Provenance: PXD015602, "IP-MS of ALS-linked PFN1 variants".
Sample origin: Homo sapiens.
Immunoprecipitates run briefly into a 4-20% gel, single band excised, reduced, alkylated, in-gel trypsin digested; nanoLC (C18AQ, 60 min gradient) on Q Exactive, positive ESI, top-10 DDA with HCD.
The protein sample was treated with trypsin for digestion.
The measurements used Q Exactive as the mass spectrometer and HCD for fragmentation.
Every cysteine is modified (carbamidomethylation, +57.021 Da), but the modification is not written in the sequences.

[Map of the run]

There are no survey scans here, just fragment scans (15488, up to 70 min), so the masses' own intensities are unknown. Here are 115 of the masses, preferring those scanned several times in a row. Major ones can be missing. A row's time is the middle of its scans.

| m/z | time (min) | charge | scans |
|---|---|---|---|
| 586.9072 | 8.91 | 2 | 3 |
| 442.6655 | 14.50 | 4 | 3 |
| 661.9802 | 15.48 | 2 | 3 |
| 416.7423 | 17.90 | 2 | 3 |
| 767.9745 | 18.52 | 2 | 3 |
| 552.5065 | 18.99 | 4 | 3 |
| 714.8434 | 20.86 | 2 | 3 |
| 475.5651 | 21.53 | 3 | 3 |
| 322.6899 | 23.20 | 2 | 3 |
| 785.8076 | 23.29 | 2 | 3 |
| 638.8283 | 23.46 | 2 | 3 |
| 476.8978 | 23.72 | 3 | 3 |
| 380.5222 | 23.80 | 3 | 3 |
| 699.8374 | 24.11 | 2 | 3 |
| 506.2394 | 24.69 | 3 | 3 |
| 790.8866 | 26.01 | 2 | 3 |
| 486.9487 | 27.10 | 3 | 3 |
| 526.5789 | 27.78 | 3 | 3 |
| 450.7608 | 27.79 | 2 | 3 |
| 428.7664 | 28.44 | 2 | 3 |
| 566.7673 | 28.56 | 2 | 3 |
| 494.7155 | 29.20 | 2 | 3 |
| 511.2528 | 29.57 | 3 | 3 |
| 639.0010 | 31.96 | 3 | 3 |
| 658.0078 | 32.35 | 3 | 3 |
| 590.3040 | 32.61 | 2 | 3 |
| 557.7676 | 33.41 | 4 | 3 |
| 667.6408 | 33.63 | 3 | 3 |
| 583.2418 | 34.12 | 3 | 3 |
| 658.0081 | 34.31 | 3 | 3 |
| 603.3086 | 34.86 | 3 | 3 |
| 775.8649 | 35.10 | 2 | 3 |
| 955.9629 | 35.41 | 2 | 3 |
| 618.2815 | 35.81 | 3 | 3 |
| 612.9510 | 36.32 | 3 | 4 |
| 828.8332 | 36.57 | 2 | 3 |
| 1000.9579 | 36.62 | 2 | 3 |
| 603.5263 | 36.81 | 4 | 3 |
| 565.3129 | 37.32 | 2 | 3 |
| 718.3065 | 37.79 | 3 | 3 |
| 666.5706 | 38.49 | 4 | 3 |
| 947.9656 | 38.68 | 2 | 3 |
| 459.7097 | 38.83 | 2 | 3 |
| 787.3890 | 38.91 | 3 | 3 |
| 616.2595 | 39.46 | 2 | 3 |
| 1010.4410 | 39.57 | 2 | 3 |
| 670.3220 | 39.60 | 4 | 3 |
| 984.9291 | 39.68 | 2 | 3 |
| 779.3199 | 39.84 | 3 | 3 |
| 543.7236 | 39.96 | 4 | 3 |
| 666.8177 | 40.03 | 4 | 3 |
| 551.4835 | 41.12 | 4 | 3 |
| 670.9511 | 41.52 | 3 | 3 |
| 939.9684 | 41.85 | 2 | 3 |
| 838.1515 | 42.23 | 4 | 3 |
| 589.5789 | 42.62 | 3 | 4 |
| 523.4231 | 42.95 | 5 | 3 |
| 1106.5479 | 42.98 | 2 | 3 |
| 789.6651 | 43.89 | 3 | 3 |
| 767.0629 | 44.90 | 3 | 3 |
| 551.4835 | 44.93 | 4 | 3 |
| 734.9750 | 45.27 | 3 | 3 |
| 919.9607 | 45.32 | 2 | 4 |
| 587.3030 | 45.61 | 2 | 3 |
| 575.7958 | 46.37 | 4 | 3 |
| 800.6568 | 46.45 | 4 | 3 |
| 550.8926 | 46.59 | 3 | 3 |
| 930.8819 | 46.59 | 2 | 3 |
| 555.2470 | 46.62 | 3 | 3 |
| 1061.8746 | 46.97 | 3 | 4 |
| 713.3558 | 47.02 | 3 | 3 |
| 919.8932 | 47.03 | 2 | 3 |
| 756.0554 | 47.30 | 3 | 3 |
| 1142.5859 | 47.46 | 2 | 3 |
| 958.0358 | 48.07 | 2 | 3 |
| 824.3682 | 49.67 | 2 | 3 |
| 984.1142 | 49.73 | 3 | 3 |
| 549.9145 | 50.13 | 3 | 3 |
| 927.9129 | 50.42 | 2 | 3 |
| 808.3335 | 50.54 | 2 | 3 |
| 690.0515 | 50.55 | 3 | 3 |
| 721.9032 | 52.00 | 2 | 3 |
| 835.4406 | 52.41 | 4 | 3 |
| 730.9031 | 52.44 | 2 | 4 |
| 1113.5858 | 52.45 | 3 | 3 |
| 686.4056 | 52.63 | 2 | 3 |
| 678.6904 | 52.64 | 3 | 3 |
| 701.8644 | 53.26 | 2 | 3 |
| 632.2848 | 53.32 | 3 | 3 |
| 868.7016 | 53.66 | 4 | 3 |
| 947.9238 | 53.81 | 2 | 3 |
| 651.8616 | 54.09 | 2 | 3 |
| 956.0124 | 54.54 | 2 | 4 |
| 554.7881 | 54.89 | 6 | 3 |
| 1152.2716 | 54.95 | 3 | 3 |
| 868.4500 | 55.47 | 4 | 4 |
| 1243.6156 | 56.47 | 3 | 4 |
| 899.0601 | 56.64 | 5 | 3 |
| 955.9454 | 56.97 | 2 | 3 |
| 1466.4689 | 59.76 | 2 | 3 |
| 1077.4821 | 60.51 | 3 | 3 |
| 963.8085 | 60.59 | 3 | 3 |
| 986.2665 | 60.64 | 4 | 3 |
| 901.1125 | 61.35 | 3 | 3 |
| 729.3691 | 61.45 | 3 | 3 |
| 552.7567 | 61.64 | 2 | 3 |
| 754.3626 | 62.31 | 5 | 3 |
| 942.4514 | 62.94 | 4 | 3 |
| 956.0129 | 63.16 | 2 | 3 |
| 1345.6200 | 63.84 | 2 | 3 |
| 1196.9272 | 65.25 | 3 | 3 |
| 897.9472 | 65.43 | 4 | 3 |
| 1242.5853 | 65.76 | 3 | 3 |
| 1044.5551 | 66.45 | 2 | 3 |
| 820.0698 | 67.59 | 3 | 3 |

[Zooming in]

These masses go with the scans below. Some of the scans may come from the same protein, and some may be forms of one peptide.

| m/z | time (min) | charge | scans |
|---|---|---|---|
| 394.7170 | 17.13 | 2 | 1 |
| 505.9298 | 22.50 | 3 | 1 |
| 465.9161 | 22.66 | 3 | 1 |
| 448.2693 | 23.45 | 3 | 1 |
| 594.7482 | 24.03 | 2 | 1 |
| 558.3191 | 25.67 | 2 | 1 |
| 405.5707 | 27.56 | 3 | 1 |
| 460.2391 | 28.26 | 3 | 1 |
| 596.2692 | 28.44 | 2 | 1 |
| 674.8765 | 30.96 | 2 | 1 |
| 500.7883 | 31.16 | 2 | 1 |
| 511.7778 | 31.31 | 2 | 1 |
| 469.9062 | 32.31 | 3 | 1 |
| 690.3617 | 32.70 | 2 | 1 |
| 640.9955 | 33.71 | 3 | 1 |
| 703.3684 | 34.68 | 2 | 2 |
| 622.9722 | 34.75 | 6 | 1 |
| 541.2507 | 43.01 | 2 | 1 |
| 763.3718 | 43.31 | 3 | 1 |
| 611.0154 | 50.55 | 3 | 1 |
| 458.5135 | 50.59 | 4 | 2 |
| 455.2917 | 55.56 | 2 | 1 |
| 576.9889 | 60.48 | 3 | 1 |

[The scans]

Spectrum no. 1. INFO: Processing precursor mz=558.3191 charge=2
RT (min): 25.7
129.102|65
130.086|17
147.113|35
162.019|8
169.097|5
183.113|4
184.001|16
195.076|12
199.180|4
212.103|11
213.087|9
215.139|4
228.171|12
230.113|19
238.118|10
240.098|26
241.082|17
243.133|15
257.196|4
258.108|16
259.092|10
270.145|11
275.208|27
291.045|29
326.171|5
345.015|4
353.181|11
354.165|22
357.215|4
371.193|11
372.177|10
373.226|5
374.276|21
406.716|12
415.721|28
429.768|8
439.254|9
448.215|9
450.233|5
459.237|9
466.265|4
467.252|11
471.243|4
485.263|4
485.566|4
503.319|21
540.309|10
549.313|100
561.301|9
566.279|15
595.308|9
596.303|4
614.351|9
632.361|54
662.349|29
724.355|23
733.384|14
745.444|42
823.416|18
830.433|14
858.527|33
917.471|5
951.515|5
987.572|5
What each peak is: 129.102 is y1-H2O, 130.086 is y1-NH3, 147.113 is y1, 215.139 is internal EL-CO, 228.171 is internal VK, 230.113 is a2, 240.098 is b2-H2O, 241.082 is b2-NH3, 243.133 is internal EL, 257.196 is y2-H2O, 258.108 is b2, 259.092 is internal EE, 275.208 is y2, 353.181 is b3-H2O, 354.165 is b3-NH3, 357.215 is internal EVK, 371.193 is b3, 372.177 is internal LEE, 373.226 is y6^2+, 374.276 is y3, 429.768 is y7^2+, 466.265 is b4-H2O, 467.252 is b4-NH3, 471.243 is internal LEEV, 485.263 is b8^2+, 503.319 is y4, 549.313 is prec-H2O^2+, 595.308 is b5-H2O, 614.351 is y5-H2O, 632.361 is y5, 724.355 is b6-H2O, 745.444 is y6, 823.416 is b7-H2O, 858.527 is y7, 951.515 is b8-H2O, 987.572 is y8
Call: QELLEEVKK, probability 99%

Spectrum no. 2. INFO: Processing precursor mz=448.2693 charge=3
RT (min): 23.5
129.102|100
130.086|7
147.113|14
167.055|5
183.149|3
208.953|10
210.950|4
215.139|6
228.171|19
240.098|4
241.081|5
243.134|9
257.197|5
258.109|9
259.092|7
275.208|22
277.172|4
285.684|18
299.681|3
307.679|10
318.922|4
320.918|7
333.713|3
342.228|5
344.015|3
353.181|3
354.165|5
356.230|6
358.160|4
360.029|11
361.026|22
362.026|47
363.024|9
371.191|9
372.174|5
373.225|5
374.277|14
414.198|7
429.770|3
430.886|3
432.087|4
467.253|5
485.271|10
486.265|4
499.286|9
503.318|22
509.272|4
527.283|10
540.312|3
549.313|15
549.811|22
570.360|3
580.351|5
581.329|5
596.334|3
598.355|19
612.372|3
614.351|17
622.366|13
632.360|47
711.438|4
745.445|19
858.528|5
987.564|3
Relative to scan 1, the neutral mass is about 227.16 Da heavier. The peaks in common include that scan's y3, y4, y5, y6, y6^2+, y7, y7^2+ and y8. Moved by the same mass: that scan's b2 to 485.271 (b4 here), b3 to 598.355 (b5 here).
What each peak is: 129.102 is y1-H2O, 130.086 is y1-NH3, 147.113 is y1, 215.139 is internal EL-CO, 228.171 is b2, 240.098 is internal QE-H2O, 241.081 is internal EE-H2O, 243.134 is internal EL, 257.197 is y2-H2O, 258.109 is internal QE, 259.092 is internal EE, 275.208 is y2, 299.681 is b5^2+, 307.679 is y5-H2O^2+, 353.181 is internal QEL-H2O, 354.165 is internal LEE-H2O, 356.230 is b3, 358.160 is internal EEV, 371.191 is internal QEL, 372.174 is internal LEE, 373.225 is y6^2+, 374.277 is y3, 429.770 is y7^2+, 485.271 is b4, 499.286 is internal KQEL, 503.318 is y4, 549.313 is y9-H2O^2+, 549.811 is y9-NH3^2+, 570.360 is a5, 581.329 is b5-NH3, 598.355 is b5, 614.351 is y5-H2O, 622.366 is y10^2+, 632.360 is y5, 711.438 is b6, 745.445 is y6, 858.528 is y7, 987.564 is y8
Call: VKQELLEEVKK, probability 99%

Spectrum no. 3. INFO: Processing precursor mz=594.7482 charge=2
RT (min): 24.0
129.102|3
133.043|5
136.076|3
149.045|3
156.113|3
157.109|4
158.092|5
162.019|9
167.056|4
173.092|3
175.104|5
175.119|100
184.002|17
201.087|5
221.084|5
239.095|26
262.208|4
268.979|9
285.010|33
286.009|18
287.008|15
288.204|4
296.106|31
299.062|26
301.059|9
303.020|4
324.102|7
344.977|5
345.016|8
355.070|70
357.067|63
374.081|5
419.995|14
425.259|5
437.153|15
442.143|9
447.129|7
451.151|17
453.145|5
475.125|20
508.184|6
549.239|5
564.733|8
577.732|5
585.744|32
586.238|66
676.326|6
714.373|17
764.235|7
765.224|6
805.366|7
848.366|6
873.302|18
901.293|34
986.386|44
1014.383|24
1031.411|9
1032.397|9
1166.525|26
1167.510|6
What each peak is: 133.043 is a1, 136.076 is imm. Y, 157.109 is y1-H2O, 158.092 is y1-NH3, 175.119 is y1, 288.204 is y2, 296.106 is a2, 324.102 is b2, 425.259 is y3, 442.143 is b7-H2O^2+, 447.129 is a3, 451.151 is b7^2+, 475.125 is b3, 585.744 is prec-H2O^2+, 586.238 is prec-NH3^2+, 714.373 is y6, 764.235 is b6, 848.366 is y7-NH3, 873.302 is a7, 901.293 is b7, 986.386 is a8, 1014.383 is b8
Call: CYEMASHLR plus a sodium ion in place of a proton (+21.982 Da), site not determined, probability 90%

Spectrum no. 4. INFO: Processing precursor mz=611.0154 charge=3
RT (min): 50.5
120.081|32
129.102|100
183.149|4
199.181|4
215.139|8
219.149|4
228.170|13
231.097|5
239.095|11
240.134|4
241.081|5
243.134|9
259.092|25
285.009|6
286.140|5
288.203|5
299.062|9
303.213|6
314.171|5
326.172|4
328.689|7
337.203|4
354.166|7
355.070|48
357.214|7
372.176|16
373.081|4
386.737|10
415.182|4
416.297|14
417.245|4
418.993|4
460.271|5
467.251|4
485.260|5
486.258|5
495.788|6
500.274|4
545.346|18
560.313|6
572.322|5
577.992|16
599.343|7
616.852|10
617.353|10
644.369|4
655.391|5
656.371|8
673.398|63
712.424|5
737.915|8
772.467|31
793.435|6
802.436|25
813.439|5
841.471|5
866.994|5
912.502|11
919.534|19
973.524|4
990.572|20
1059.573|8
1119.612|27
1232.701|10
What each peak is: 120.081 is imm. F, 129.102 is y1-H2O, 215.139 is internal EI-CO, 228.170 is b2, 231.097 is internal EE-CO, 241.081 is internal EE-H2O, 243.134 is internal EI, 259.092 is internal EE, 303.213 is y2, 314.171 is internal IEA, 328.689 is y5-NH3^2+, 337.203 is y5^2+, 354.166 is internal EEI-H2O, 357.214 is b3, 372.176 is internal EEI, 386.737 is y6^2+, 416.297 is y3, 460.271 is y7^2+, 485.260 is internal EEII, 486.258 is b4, 495.788 is y8^2+, 500.274 is internal KEEI, 560.313 is y9^2+, 577.992 is y14^3+, 599.343 is b5, 616.852 is y10^2+, 617.353 is y10^2+ M+1, 655.391 is y5-H2O, 656.371 is y5-NH3, 673.398 is y5, 712.424 is b6, 737.915 is y12^2+, 772.467 is y6, 793.435 is y13-H2O^2+, 802.436 is y13^2+, 841.471 is b7, 912.502 is b8, 919.534 is y7, 990.572 is y8, 1059.573 is b9, 1119.612 is y9, 1232.701 is y10
Call: VKEEIIEAFVQELRK, probability 99%

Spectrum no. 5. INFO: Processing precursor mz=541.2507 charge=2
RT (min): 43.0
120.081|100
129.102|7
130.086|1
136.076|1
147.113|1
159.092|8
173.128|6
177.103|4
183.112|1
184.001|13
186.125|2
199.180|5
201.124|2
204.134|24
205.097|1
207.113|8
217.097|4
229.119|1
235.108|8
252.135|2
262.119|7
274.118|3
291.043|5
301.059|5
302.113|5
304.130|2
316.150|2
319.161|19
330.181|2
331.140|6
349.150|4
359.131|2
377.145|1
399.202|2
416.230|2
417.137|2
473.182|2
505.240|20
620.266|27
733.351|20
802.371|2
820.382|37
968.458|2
What each peak is: 120.081 is imm. F, 129.102 is y1-H2O, 130.086 is y1-NH3, 147.113 is y1, 159.092 is imm. W, 173.128 is internal SL-CO, 177.103 is internal GF-CO, 183.112 is internal SL-H2O, 186.125 is y2-H2O, 201.124 is internal SL, 204.134 is y2, 205.097 is internal GF, 207.113 is internal FS-CO, 217.097 is internal FS-H2O, 229.119 is internal LD, 235.108 is internal FS, 262.119 is b3, 274.118 is internal DW-CO, 302.113 is internal DW, 316.150 is internal SLD, 319.161 is y3, 331.140 is b4-H2O, 349.150 is b4, 417.137 is internal DWD, 505.240 is y4, 620.266 is y5, 733.351 is y6, 802.371 is y7-H2O, 820.382 is y7
Call: GGFSLDWDGK, probability 99%

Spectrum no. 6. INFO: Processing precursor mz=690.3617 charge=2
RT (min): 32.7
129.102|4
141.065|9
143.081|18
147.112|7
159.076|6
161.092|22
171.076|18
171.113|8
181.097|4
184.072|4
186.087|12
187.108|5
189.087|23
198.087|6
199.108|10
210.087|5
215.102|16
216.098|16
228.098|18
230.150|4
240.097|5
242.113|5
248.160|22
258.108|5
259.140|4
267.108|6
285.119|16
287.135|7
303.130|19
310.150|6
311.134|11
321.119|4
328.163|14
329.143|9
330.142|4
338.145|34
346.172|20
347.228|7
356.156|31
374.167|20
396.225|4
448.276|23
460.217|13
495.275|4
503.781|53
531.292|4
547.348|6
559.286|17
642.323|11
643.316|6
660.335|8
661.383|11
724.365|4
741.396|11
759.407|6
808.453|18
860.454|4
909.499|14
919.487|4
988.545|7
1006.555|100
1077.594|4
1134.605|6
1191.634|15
What each peak is: 129.102 is y1-H2O, 141.065 is internal TG-H2O, 147.112 is y1, 159.076 is internal TG, 161.092 is a2, 171.076 is b2-H2O, 171.113 is internal PT-CO, 181.097 is internal PT-H2O, 186.087 is internal GGA, 189.087 is b2, 198.087 is internal TGG-H2O, 199.108 is internal PT, 216.098 is internal TGG, 228.098 is b3-H2O, 230.150 is y2-H2O, 248.160 is y2, 285.119 is b4-H2O, 287.135 is internal TGGA, 303.130 is b4, 346.172 is a5, 347.228 is y3, 356.156 is b5-H2O, 374.167 is b5, 448.276 is y4, 460.217 is internal PTFN, 503.781 is y9^2+, 547.348 is y5, 559.286 is internal PTFNV, 660.335 is internal PTFNVT, 661.383 is y6, 808.453 is y7, 909.499 is y8, 988.545 is y9-H2O, 1006.555 is y9, 1077.594 is y10, 1134.605 is y11, 1191.634 is y12
Call: STGGAPTFNVTVTK, probability 99%

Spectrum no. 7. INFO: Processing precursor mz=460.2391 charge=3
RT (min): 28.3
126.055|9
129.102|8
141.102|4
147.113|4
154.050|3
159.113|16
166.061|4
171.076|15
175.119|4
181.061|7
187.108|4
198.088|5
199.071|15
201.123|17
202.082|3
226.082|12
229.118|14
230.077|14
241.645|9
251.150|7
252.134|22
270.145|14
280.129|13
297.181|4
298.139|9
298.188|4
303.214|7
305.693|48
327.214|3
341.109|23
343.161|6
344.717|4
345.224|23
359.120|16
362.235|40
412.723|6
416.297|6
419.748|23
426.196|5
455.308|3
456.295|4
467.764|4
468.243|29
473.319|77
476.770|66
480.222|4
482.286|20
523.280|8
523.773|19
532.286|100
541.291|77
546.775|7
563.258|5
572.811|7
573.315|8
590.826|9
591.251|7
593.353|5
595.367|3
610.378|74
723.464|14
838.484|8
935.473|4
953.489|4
What each peak is: 129.102 is y1-H2O, 147.113 is y1, 159.113 is internal SV-CO, 171.076 is a2, 181.061 is b2-H2O, 187.108 is internal SV, 199.071 is b2, 201.123 is internal VE-CO, 202.082 is internal ND-CO, 229.118 is internal VE, 230.077 is internal ND, 251.150 is internal IH, 270.145 is a3, 280.129 is b3-H2O, 297.181 is y5-NH3^2+, 298.139 is b3, 303.214 is y2, 305.693 is y5^2+, 327.214 is internal GLR, 341.109 is internal END-H2O, 343.161 is internal VEN, 359.120 is internal END, 362.235 is y6^2+, 416.297 is y3, 419.748 is y7^2+, 455.308 is y4-H2O, 456.295 is y4-NH3, 467.764 is y8-H2O^2+, 473.319 is y4, 476.770 is y8^2+, 480.222 is internal NDIH, 532.286 is y9-H2O^2+, 541.291 is y9^2+, 590.826 is y10^2+, 593.353 is y5-NH3, 610.378 is y5, 723.464 is y6, 838.484 is y7
Call: (-17.03)-QSVENDIHGLRK, probability 99%

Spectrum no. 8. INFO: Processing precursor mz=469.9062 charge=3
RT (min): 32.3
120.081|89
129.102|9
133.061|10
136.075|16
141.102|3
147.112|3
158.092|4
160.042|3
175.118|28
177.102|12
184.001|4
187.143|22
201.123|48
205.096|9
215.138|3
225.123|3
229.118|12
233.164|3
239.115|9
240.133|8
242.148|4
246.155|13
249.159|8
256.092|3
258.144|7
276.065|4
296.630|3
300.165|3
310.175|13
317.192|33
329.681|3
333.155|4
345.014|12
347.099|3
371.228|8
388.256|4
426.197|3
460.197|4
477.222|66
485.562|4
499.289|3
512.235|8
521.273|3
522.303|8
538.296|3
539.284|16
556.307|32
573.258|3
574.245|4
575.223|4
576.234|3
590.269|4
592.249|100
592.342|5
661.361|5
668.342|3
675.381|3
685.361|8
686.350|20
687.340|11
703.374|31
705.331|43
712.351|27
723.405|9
What each peak is: 120.081 is imm. F, 158.092 is y1-NH3, 175.118 is y1, 177.102 is internal GF-CO, 201.123 is internal LD-CO, 205.096 is internal GF, 229.118 is internal LD, 239.115 is y4^2+, 240.133 is b2-H2O, 242.148 is internal IQ, 246.155 is y2, 258.144 is b2, 276.065 is internal DC, 296.630 is y5^2+, 300.165 is y3-NH3, 317.192 is y3, 333.155 is internal QGF, 347.099 is internal DCA, 371.228 is b3, 460.197 is y4-NH3, 477.222 is y4, 499.289 is b4, 538.296 is b5-H2O, 539.284 is b5-NH3, 556.307 is b5, 575.223 is y5-NH3, 592.249 is y5, 675.381 is a6, 685.361 is b6-H2O, 686.350 is b6-NH3, 703.374 is b6, 705.331 is y6
Call: KEIQGFLDCAAR, probability 99%

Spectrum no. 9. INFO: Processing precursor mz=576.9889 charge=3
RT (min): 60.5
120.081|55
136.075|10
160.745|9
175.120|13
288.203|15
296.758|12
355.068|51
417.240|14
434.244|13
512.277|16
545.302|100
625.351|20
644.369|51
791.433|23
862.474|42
What each peak is: 120.081 is imm. F, 175.120 is y1, 288.203 is y2, 417.240 is y3, 434.244 is b7^2+, 512.277 is b4, 545.302 is y4, 625.351 is b5, 644.369 is y5, 791.433 is y6, 862.474 is y7
Call: (+26.02)-VKEEIIEAFVQELR, probability 85%

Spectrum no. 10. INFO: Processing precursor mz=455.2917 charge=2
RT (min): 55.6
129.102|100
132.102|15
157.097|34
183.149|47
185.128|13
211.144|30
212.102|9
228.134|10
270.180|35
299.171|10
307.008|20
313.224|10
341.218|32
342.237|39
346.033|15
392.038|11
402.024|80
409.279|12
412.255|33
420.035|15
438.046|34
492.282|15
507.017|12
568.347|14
What each peak is: 129.102 is a2, 132.102 is y1, 157.097 is b2, 183.149 is internal PL-CO, 185.128 is internal LA, 211.144 is internal PL, 212.102 is internal NP, 228.134 is internal LN, 270.180 is b3, 299.171 is internal ALN, 313.224 is a4, 341.218 is b4, 342.237 is y3, 412.255 is internal LALN, 568.347 is b6
Call: GVLALNPLL, probability 98%

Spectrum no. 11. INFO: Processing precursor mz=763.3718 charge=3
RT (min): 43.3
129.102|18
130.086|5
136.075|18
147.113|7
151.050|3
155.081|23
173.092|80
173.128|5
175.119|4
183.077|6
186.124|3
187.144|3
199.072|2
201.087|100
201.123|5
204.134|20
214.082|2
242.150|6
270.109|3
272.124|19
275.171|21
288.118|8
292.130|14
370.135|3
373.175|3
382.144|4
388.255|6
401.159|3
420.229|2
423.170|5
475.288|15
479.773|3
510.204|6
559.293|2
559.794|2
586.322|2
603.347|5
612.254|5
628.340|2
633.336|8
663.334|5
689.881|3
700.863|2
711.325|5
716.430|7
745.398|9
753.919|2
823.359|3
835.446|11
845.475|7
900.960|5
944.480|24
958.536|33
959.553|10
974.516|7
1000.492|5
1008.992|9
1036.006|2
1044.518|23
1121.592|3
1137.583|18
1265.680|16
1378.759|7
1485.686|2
What each peak is: 129.102 is y1-H2O, 130.086 is y1-NH3, 136.075 is imm. Y, 147.113 is y1, 173.092 is a2, 173.128 is internal SL-CO, 183.077 is b2-H2O, 186.124 is y2-H2O, 201.087 is b2, 201.123 is internal SL, 204.134 is y2, 242.150 is internal QI, 270.109 is internal AES-H2O, 272.124 is b3, 275.171 is y3, 288.118 is internal AES, 292.130 is internal YQ, 382.144 is internal SMY, 388.255 is y4, 423.170 is internal MYQ, 475.288 is y5, 510.204 is internal SMYQ, 586.322 is y6-NH3, 603.347 is y6, 633.336 is y11^2+, 689.881 is y12^2+, 716.430 is y7, 745.398 is y13-NH3^2+, 753.919 is y13^2+, 835.446 is y14^2+, 845.475 is y8, 900.960 is y15^2+, 944.480 is y16^2+, 974.516 is y9, 1000.492 is y17-NH3^2+, 1008.992 is y17^2+, 1036.006 is y18-NH3^2+, 1044.518 is y18^2+, 1137.583 is y10, 1265.680 is y11, 1378.759 is y12
Call: AEAESMYQIKYEELQSLAGK, probability 99%

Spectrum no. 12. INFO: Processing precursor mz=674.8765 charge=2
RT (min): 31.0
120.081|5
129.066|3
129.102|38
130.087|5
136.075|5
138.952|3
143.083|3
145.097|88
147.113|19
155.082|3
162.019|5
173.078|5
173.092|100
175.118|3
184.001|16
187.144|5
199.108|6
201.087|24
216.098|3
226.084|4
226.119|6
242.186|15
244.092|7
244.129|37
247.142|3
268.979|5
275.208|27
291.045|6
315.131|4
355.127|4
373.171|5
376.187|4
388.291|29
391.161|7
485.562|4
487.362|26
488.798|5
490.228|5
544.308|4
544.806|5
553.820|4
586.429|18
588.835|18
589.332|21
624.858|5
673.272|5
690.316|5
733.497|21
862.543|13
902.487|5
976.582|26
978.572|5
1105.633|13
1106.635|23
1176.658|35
What each peak is: no assignments
Call: no peptide assigned

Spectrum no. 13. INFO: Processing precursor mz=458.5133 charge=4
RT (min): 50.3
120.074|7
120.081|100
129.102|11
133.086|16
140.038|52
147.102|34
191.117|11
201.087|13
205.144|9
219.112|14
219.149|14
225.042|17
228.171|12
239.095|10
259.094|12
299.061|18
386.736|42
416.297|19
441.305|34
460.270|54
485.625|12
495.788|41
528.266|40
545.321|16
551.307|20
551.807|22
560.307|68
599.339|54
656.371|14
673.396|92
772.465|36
Same neutral mass as scan 4, in a different charge state and at about the same time. Shared peaks include that scan's b5, y3, y5, y6, y6^2+, y7^2+, y8^2+ and y9^2+.
What each peak is: 120.081 is imm. F, 129.102 is y1-H2O, 191.117 is internal AF-CO, 201.087 is internal EA, 219.112 is internal AF, 228.171 is b2, 259.094 is internal EE, 386.736 is y6^2+, 416.297 is y3, 460.270 is y7^2+, 495.788 is y8^2+, 551.307 is y9-H2O^2+, 551.807 is y9-H2O^2+ M+1, 560.307 is y9^2+, 599.339 is b5, 656.371 is y5-NH3, 673.396 is y5, 772.465 is y6
Call: VKEEIIEAFVQELRK, probability 99%

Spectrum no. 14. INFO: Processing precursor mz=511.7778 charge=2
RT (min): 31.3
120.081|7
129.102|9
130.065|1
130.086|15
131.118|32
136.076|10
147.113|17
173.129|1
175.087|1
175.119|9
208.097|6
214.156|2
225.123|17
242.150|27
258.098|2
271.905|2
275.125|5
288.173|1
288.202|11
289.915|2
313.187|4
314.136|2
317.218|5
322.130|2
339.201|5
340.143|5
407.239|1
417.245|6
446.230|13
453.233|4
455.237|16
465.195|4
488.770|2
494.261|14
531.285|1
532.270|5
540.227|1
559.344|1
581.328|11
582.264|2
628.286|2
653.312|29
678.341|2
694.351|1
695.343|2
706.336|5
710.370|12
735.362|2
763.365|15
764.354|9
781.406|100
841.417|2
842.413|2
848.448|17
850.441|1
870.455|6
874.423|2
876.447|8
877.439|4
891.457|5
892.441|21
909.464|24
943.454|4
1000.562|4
What each peak is: 129.102 is y1-H2O, 130.086 is y1-NH3, 147.113 is y1, 214.156 is a2, 225.123 is b2-NH3, 242.150 is b2, 313.187 is b3, 317.218 is y3, 446.230 is y8-H2O^2+, 455.237 is y8^2+, 465.195 is internal AEIE(+21.98), 581.328 is y5, 678.341 is a6, 706.336 is b6, 710.370 is y6, 735.362 is a7, 763.365 is b7, 781.406 is y7, 848.448 is a8, 876.447 is b8, 891.457 is y8-H2O, 892.441 is y8-NH3, 909.464 is y8
Call: LQAEIEGLK plus a sodium ion in place of a proton (+21.982 Da), site not determined, probability 90%

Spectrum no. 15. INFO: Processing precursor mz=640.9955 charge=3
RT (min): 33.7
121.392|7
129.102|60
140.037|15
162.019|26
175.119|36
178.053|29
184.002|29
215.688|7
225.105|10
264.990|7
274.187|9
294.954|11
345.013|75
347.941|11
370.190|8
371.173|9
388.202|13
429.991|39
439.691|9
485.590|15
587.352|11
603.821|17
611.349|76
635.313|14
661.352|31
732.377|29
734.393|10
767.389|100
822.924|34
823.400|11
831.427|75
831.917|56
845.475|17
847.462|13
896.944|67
What each peak is: 175.119 is y1, 274.187 is y2, 370.190 is b3-H2O, 371.173 is b3-NH3, 388.202 is b3, 439.691 is b7^2+, 635.313 is prec-NH3^3+, 732.377 is y6, 767.389 is y13^2+, 822.924 is y14-NH3^2+, 831.427 is y14^2+, 845.475 is y7, 896.944 is y15^2+
Call: KMQPDQQVVINCAIVR with a sodium ion in place of a proton (+21.982 Da); the site is not settled, probability 90%

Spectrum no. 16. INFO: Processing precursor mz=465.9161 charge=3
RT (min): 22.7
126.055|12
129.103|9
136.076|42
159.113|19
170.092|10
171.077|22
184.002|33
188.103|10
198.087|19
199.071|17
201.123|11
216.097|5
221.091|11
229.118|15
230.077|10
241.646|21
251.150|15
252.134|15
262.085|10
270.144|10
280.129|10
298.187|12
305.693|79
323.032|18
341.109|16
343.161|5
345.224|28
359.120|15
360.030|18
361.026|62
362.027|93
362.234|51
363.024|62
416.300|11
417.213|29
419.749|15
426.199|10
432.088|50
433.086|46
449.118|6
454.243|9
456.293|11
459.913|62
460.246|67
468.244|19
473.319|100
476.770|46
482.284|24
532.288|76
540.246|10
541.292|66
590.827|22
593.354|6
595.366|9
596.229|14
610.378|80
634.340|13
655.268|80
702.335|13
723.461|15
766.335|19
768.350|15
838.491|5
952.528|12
Against scan 7, the neutral mass is about 17.03 Da heavier. The peaks in common include that scan's y5^2+, y6, y6^2+, y7, y7^2+, y8^2+, y9^2+ and y10^2+. Moved by the same mass: scan 7's b2 to 216.097.
What each peak is: 129.103 is y1-H2O, 188.103 is a2, 198.087 is b2-H2O, 199.071 is b2-NH3, 201.123 is internal VE-CO, 216.097 is b2, 229.118 is internal VE, 230.077 is internal ND, 251.150 is internal IH, 305.693 is y5^2+, 341.109 is internal END-H2O, 343.161 is internal VEN, 359.120 is internal END, 362.234 is y6^2+, 416.300 is y3, 419.749 is y7^2+, 426.199 is b4-H2O, 456.293 is y4-NH3, 459.913 is prec-H2O^3+, 460.246 is prec-H2O^3+ M+1, 473.319 is y4, 476.770 is y8^2+, 532.288 is y9-H2O^2+, 540.246 is b5-H2O, 541.292 is y9^2+, 590.827 is y10^2+, 593.354 is y5-NH3, 610.378 is y5, 634.340 is y11^2+, 655.268 is b6-H2O, 723.461 is y6, 768.350 is b7-H2O, 838.491 is y7, 952.528 is y8
Call: QSVENDIHGLRK, probability 99%

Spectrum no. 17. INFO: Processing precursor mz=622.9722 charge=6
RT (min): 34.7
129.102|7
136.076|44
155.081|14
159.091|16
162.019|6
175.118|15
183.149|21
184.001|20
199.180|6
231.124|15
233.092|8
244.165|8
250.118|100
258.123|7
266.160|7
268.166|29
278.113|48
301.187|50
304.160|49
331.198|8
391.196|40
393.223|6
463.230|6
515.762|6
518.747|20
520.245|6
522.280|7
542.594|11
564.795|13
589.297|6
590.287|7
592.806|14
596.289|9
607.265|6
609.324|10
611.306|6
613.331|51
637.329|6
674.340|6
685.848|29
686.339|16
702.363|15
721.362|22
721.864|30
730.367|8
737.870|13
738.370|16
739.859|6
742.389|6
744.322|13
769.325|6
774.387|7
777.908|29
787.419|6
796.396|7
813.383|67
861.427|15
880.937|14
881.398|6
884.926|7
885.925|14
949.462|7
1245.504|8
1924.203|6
What each peak is: 136.076 is imm. Y, 175.118 is y1, 266.160 is b2, 268.166 is internal PAV, 304.160 is y2, 391.196 is internal INY, 542.594 is y14^3+, 564.795 is b10^2+, 590.287 is b16^3+, 607.265 is y5, 744.322 is y6, 774.387 is b6, 813.383 is y14^2+, 861.427 is b7, 884.926 is b16^2+, 1245.504 is y10
Call: KHPFYTSPAVVM(+15.99)AHGEQPIPGLINYSHHSTDER isolated at M+1, probability 80%; alternatively KHPFYTSPAVVM(+15.99)AHGEQ(+0.98)PIPGLINYSHHSTDER, probability 5%
A deamidated peptide is hard to tell from a heavier isotope of the unmodified one.

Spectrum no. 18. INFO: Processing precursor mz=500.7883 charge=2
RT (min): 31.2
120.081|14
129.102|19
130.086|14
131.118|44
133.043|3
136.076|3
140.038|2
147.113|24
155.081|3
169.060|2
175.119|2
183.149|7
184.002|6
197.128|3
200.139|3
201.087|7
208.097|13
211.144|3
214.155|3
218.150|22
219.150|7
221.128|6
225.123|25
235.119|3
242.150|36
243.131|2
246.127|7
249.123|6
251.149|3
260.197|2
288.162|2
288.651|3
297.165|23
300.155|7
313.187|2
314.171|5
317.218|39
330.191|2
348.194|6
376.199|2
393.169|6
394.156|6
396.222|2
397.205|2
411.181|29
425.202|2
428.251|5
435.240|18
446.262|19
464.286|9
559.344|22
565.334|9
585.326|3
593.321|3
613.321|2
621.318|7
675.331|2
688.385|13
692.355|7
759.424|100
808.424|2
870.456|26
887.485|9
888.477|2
Compared with scan 14, the neutral mass is about 21.98 Da lighter. Recurring here: scan 14's b2, b3, y1 and y3. Moved by the same mass: scan 14's y5 to 559.344, y6 to 688.385, y7 to 759.424, y8 to 887.485.
What each peak is: 129.102 is y1-H2O, 130.086 is y1-NH3, 147.113 is y1, 201.087 is internal AE, 214.155 is a2, 225.123 is b2-NH3, 242.150 is b2, 243.131 is internal EI, 260.197 is y2, 300.155 is internal IEG, 313.187 is b3, 314.171 is internal AEI, 317.218 is y3, 425.202 is b4-NH3, 428.251 is y4-H2O, 435.240 is y8-H2O^2+, 446.262 is y4, 559.344 is y5, 688.385 is y6, 759.424 is y7, 870.456 is y8-NH3, 887.485 is y8
Call: LQAEIEGLK, probability 99%

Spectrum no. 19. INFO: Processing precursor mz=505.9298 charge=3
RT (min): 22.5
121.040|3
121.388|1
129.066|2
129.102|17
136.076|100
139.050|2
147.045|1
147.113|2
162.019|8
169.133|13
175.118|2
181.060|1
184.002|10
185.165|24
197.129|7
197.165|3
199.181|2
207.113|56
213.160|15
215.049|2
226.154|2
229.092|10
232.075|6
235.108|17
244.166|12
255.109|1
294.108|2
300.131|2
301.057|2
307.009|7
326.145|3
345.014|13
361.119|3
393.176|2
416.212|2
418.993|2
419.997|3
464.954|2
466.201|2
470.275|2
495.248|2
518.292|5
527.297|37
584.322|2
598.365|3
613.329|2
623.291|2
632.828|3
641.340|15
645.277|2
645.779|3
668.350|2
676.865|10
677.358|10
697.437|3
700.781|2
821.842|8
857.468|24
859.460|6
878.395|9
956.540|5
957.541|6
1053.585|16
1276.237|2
What each peak is: 129.066 is internal AG, 129.102 is y1-H2O, 136.076 is imm. Y, 147.113 is y1, 169.133 is internal PV-CO, 197.129 is internal PV, 207.113 is a2, 226.154 is y2-H2O, 229.092 is internal GGN, 235.108 is b2, 244.166 is y2, 300.131 is internal AGGN, 326.145 is internal GGNP, 518.292 is y9-H2O^2+, 527.297 is y9^2+, 584.322 is y10^2+, 598.365 is y5, 632.828 is y12-NH3^2+, 641.340 is y12^2+, 668.350 is y13-NH3^2+, 676.865 is y13^2+, 697.437 is y6, 857.468 is y7, 956.540 is y8, 957.541 is y8 M+1, 1053.585 is y9
Call: YAGGNPVCVRPTPK, probability 99%

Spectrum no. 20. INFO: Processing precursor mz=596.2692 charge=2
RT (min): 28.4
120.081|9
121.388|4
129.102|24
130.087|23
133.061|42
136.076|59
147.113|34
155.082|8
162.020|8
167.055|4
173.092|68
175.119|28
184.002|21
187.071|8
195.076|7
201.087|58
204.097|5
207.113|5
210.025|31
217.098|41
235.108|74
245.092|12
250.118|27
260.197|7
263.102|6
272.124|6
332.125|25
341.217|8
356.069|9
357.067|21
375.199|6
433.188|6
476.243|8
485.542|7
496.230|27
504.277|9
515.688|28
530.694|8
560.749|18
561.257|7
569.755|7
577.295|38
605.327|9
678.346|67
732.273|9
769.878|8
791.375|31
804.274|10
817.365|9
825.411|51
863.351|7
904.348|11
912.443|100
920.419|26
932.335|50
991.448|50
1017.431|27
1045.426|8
Against scan 11, the neutral mass is about 1096.57 Da lighter. Recurring here: that scan's b2, b3 and y1. Moved by the same mass, divided by the ion's charge: that scan's y18^2+ to 496.230 (y8^2+ here).
What each peak is: 129.102 is y1-H2O, 130.087 is y1-NH3, 136.076 is imm. Y, 147.113 is y1, 173.092 is a2, 201.087 is b2, 260.197 is y2, 272.124 is b3, 496.230 is y8^2+, 560.749 is y9^2+, 804.274 is b7, 904.348 is a8, 920.419 is y7, 932.335 is b8, 991.448 is y8, 1017.431 is a9, 1045.426 is b9
Call: AEAESMYQIK and a sodium ion in place of a proton (+21.982 Da), position not fixed by the fragments, probability 90%

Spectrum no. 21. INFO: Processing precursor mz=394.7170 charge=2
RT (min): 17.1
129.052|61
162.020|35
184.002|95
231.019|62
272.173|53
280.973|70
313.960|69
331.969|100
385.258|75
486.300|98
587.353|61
What each peak is: 272.173 is y2, 385.258 is y3, 486.300 is y4, 587.353 is y5
Call: NSTTLPR, probability 99%

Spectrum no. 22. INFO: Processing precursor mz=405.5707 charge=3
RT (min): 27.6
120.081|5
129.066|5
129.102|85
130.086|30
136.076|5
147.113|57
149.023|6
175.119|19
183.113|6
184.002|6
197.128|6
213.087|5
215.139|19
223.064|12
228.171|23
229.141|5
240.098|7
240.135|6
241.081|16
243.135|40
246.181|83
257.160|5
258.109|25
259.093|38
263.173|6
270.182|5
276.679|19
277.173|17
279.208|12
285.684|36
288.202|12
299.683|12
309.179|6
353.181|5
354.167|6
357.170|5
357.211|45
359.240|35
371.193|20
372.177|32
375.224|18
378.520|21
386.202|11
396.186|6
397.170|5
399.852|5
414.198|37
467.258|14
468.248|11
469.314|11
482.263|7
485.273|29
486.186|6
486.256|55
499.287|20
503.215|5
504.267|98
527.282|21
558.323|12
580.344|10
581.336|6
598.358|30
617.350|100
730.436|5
Against scan 2, this peptide measures about 128.10 Da lighter. Recurring here: that scan's b2, b4, b5, b5^2+ and y1. Shifted by that mass, divided by the ion's charge: scan 2's y3 to 246.181 (y2 here), y4 to 375.224 (y3 here), y5 to 504.267 (y4 here), y6 to 617.350 (y5 here), y6^2+ to 309.179 (y5^2+ here).
What each peak is: 129.102 is y1-H2O, 130.086 is y1-NH3, 147.113 is y1, 215.139 is internal EL-CO, 228.171 is b2, 240.098 is internal QE-H2O, 241.081 is internal EE-H2O, 243.135 is internal EL, 246.181 is y2, 257.160 is internal KQ, 258.109 is internal QE, 259.093 is internal EE, 299.683 is b5^2+, 309.179 is y5^2+, 353.181 is internal QEL-H2O, 354.167 is internal LEE-H2O, 357.211 is y3-H2O, 371.193 is internal QEL, 372.177 is internal LEE, 375.224 is y3, 386.202 is internal KQE, 467.258 is b4-H2O, 468.248 is b4-NH3, 485.273 is b4, 486.256 is y4-H2O, 499.287 is internal KQEL, 504.267 is y4, 558.323 is y9^2+, 580.344 is b5-H2O, 581.336 is b5-NH3, 598.358 is b5, 617.350 is y5, 730.436 is y6
Call: VKQELLEEVK, probability 99%

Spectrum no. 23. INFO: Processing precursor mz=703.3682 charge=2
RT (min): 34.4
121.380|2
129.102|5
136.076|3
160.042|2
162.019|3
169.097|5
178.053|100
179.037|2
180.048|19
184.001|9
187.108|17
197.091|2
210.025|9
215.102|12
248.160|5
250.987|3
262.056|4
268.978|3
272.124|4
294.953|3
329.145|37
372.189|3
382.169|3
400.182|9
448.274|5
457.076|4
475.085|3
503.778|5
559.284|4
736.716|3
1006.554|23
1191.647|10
What each peak is: 129.102 is y1-H2O, 169.097 is internal AP, 187.108 is a2, 197.091 is b2-H2O, 215.102 is b2, 248.160 is y2, 272.124 is b3, 329.145 is b4, 372.189 is a5, 382.169 is b5-H2O, 400.182 is b5, 448.274 is y4, 503.778 is y9^2+, 559.284 is internal PTFNV, 1006.554 is y9
Call: (+26.02)-STGGAPTFNVTVTK, probability 40%

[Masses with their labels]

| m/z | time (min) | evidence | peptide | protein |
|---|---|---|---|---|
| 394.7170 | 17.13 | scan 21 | NSTTLPR | VASP |
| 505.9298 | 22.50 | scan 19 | YAGGNPVCVRPTPK | PCLAF |
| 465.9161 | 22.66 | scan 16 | QSVENDIHGLRK | KRT18 (or a close relative) |
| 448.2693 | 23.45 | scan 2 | VKQELLEEVKK | VASP |
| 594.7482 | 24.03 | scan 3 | CYEMASHLR plus a sodium ion in place of a proton (+21.982 Da), site not determined | PFN1 |
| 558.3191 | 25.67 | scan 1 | QELLEEVKK | VASP |
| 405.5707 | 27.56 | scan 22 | VKQELLEEVK | VASP |
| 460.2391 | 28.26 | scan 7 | (-17.03)-QSVENDIHGLRK | KRT18 (or a close relative) |
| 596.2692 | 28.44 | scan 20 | AEAESMYQIK + a sodium ion in place of a proton (+21.982 Da) (site open) | KRT8 (or a close relative) |
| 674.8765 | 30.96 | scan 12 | unlabelled | - |
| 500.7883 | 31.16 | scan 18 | LQAEIEGLK | KRT8 (or a close relative) |
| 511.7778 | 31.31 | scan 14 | LQAEIEGLK plus a sodium ion in place of a proton (+21.982 Da), site not determined | KRT8 (or a close relative) |
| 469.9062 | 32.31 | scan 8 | KEIQGFLDCAAR | CHCHD1 |
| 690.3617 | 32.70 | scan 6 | STGGAPTFNVTVTK | PFN1 |
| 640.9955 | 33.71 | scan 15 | KMQPDQQVVINCAIVR with a sodium ion in place of a proton (+21.982 Da); the site is not settled | VASP |
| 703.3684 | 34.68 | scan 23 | (+26.02)-STGGAPTFNVTVTK (only a guess) | PFN1, if the peptide is right |
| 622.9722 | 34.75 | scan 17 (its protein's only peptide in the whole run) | KHPFYTSPAVVM(+15.99)AHGEQPIPGLINYSHHSTDER isolated at M+1 (uncertain) | GPHN (rests on one peptide) |
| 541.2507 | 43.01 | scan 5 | GGFSLDWDGK | FOXRED1 |
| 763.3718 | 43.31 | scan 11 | AEAESMYQIKYEELQSLAGK | KRT8 (or a close relative) |
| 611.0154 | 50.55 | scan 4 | VKEEIIEAFVQELRK | VASP |
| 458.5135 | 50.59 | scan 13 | VKEEIIEAFVQELRK | VASP |
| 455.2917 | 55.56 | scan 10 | GVLALNPLL | FUOM |
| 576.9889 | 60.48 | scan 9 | (+26.02)-VKEEIIEAFVQELR | VASP |

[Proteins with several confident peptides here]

- Scans 1, 2, 4, 9, 13, 15, 21 and 22: 7 peptides of Vasodilator-stimulated phosphoprotein (VASP, P50552). These scans cover residues 53-68, 313-319, 347-357 and 362-376 of its 380 residues.
- Scans 3 and 6: 2 peptides of Profilin-1 (PFN1, P07737). These scans cover residues 92-105 and 128-136 of its 140 residues. Scan 23 may belong here too.
- Scans 11, 14, 18 and 20: 3 peptides of Keratin, type II cytoskeletal 8 (KRT8, P05787). These scans cover residues 276-295 and 317-325 of its 483 residues.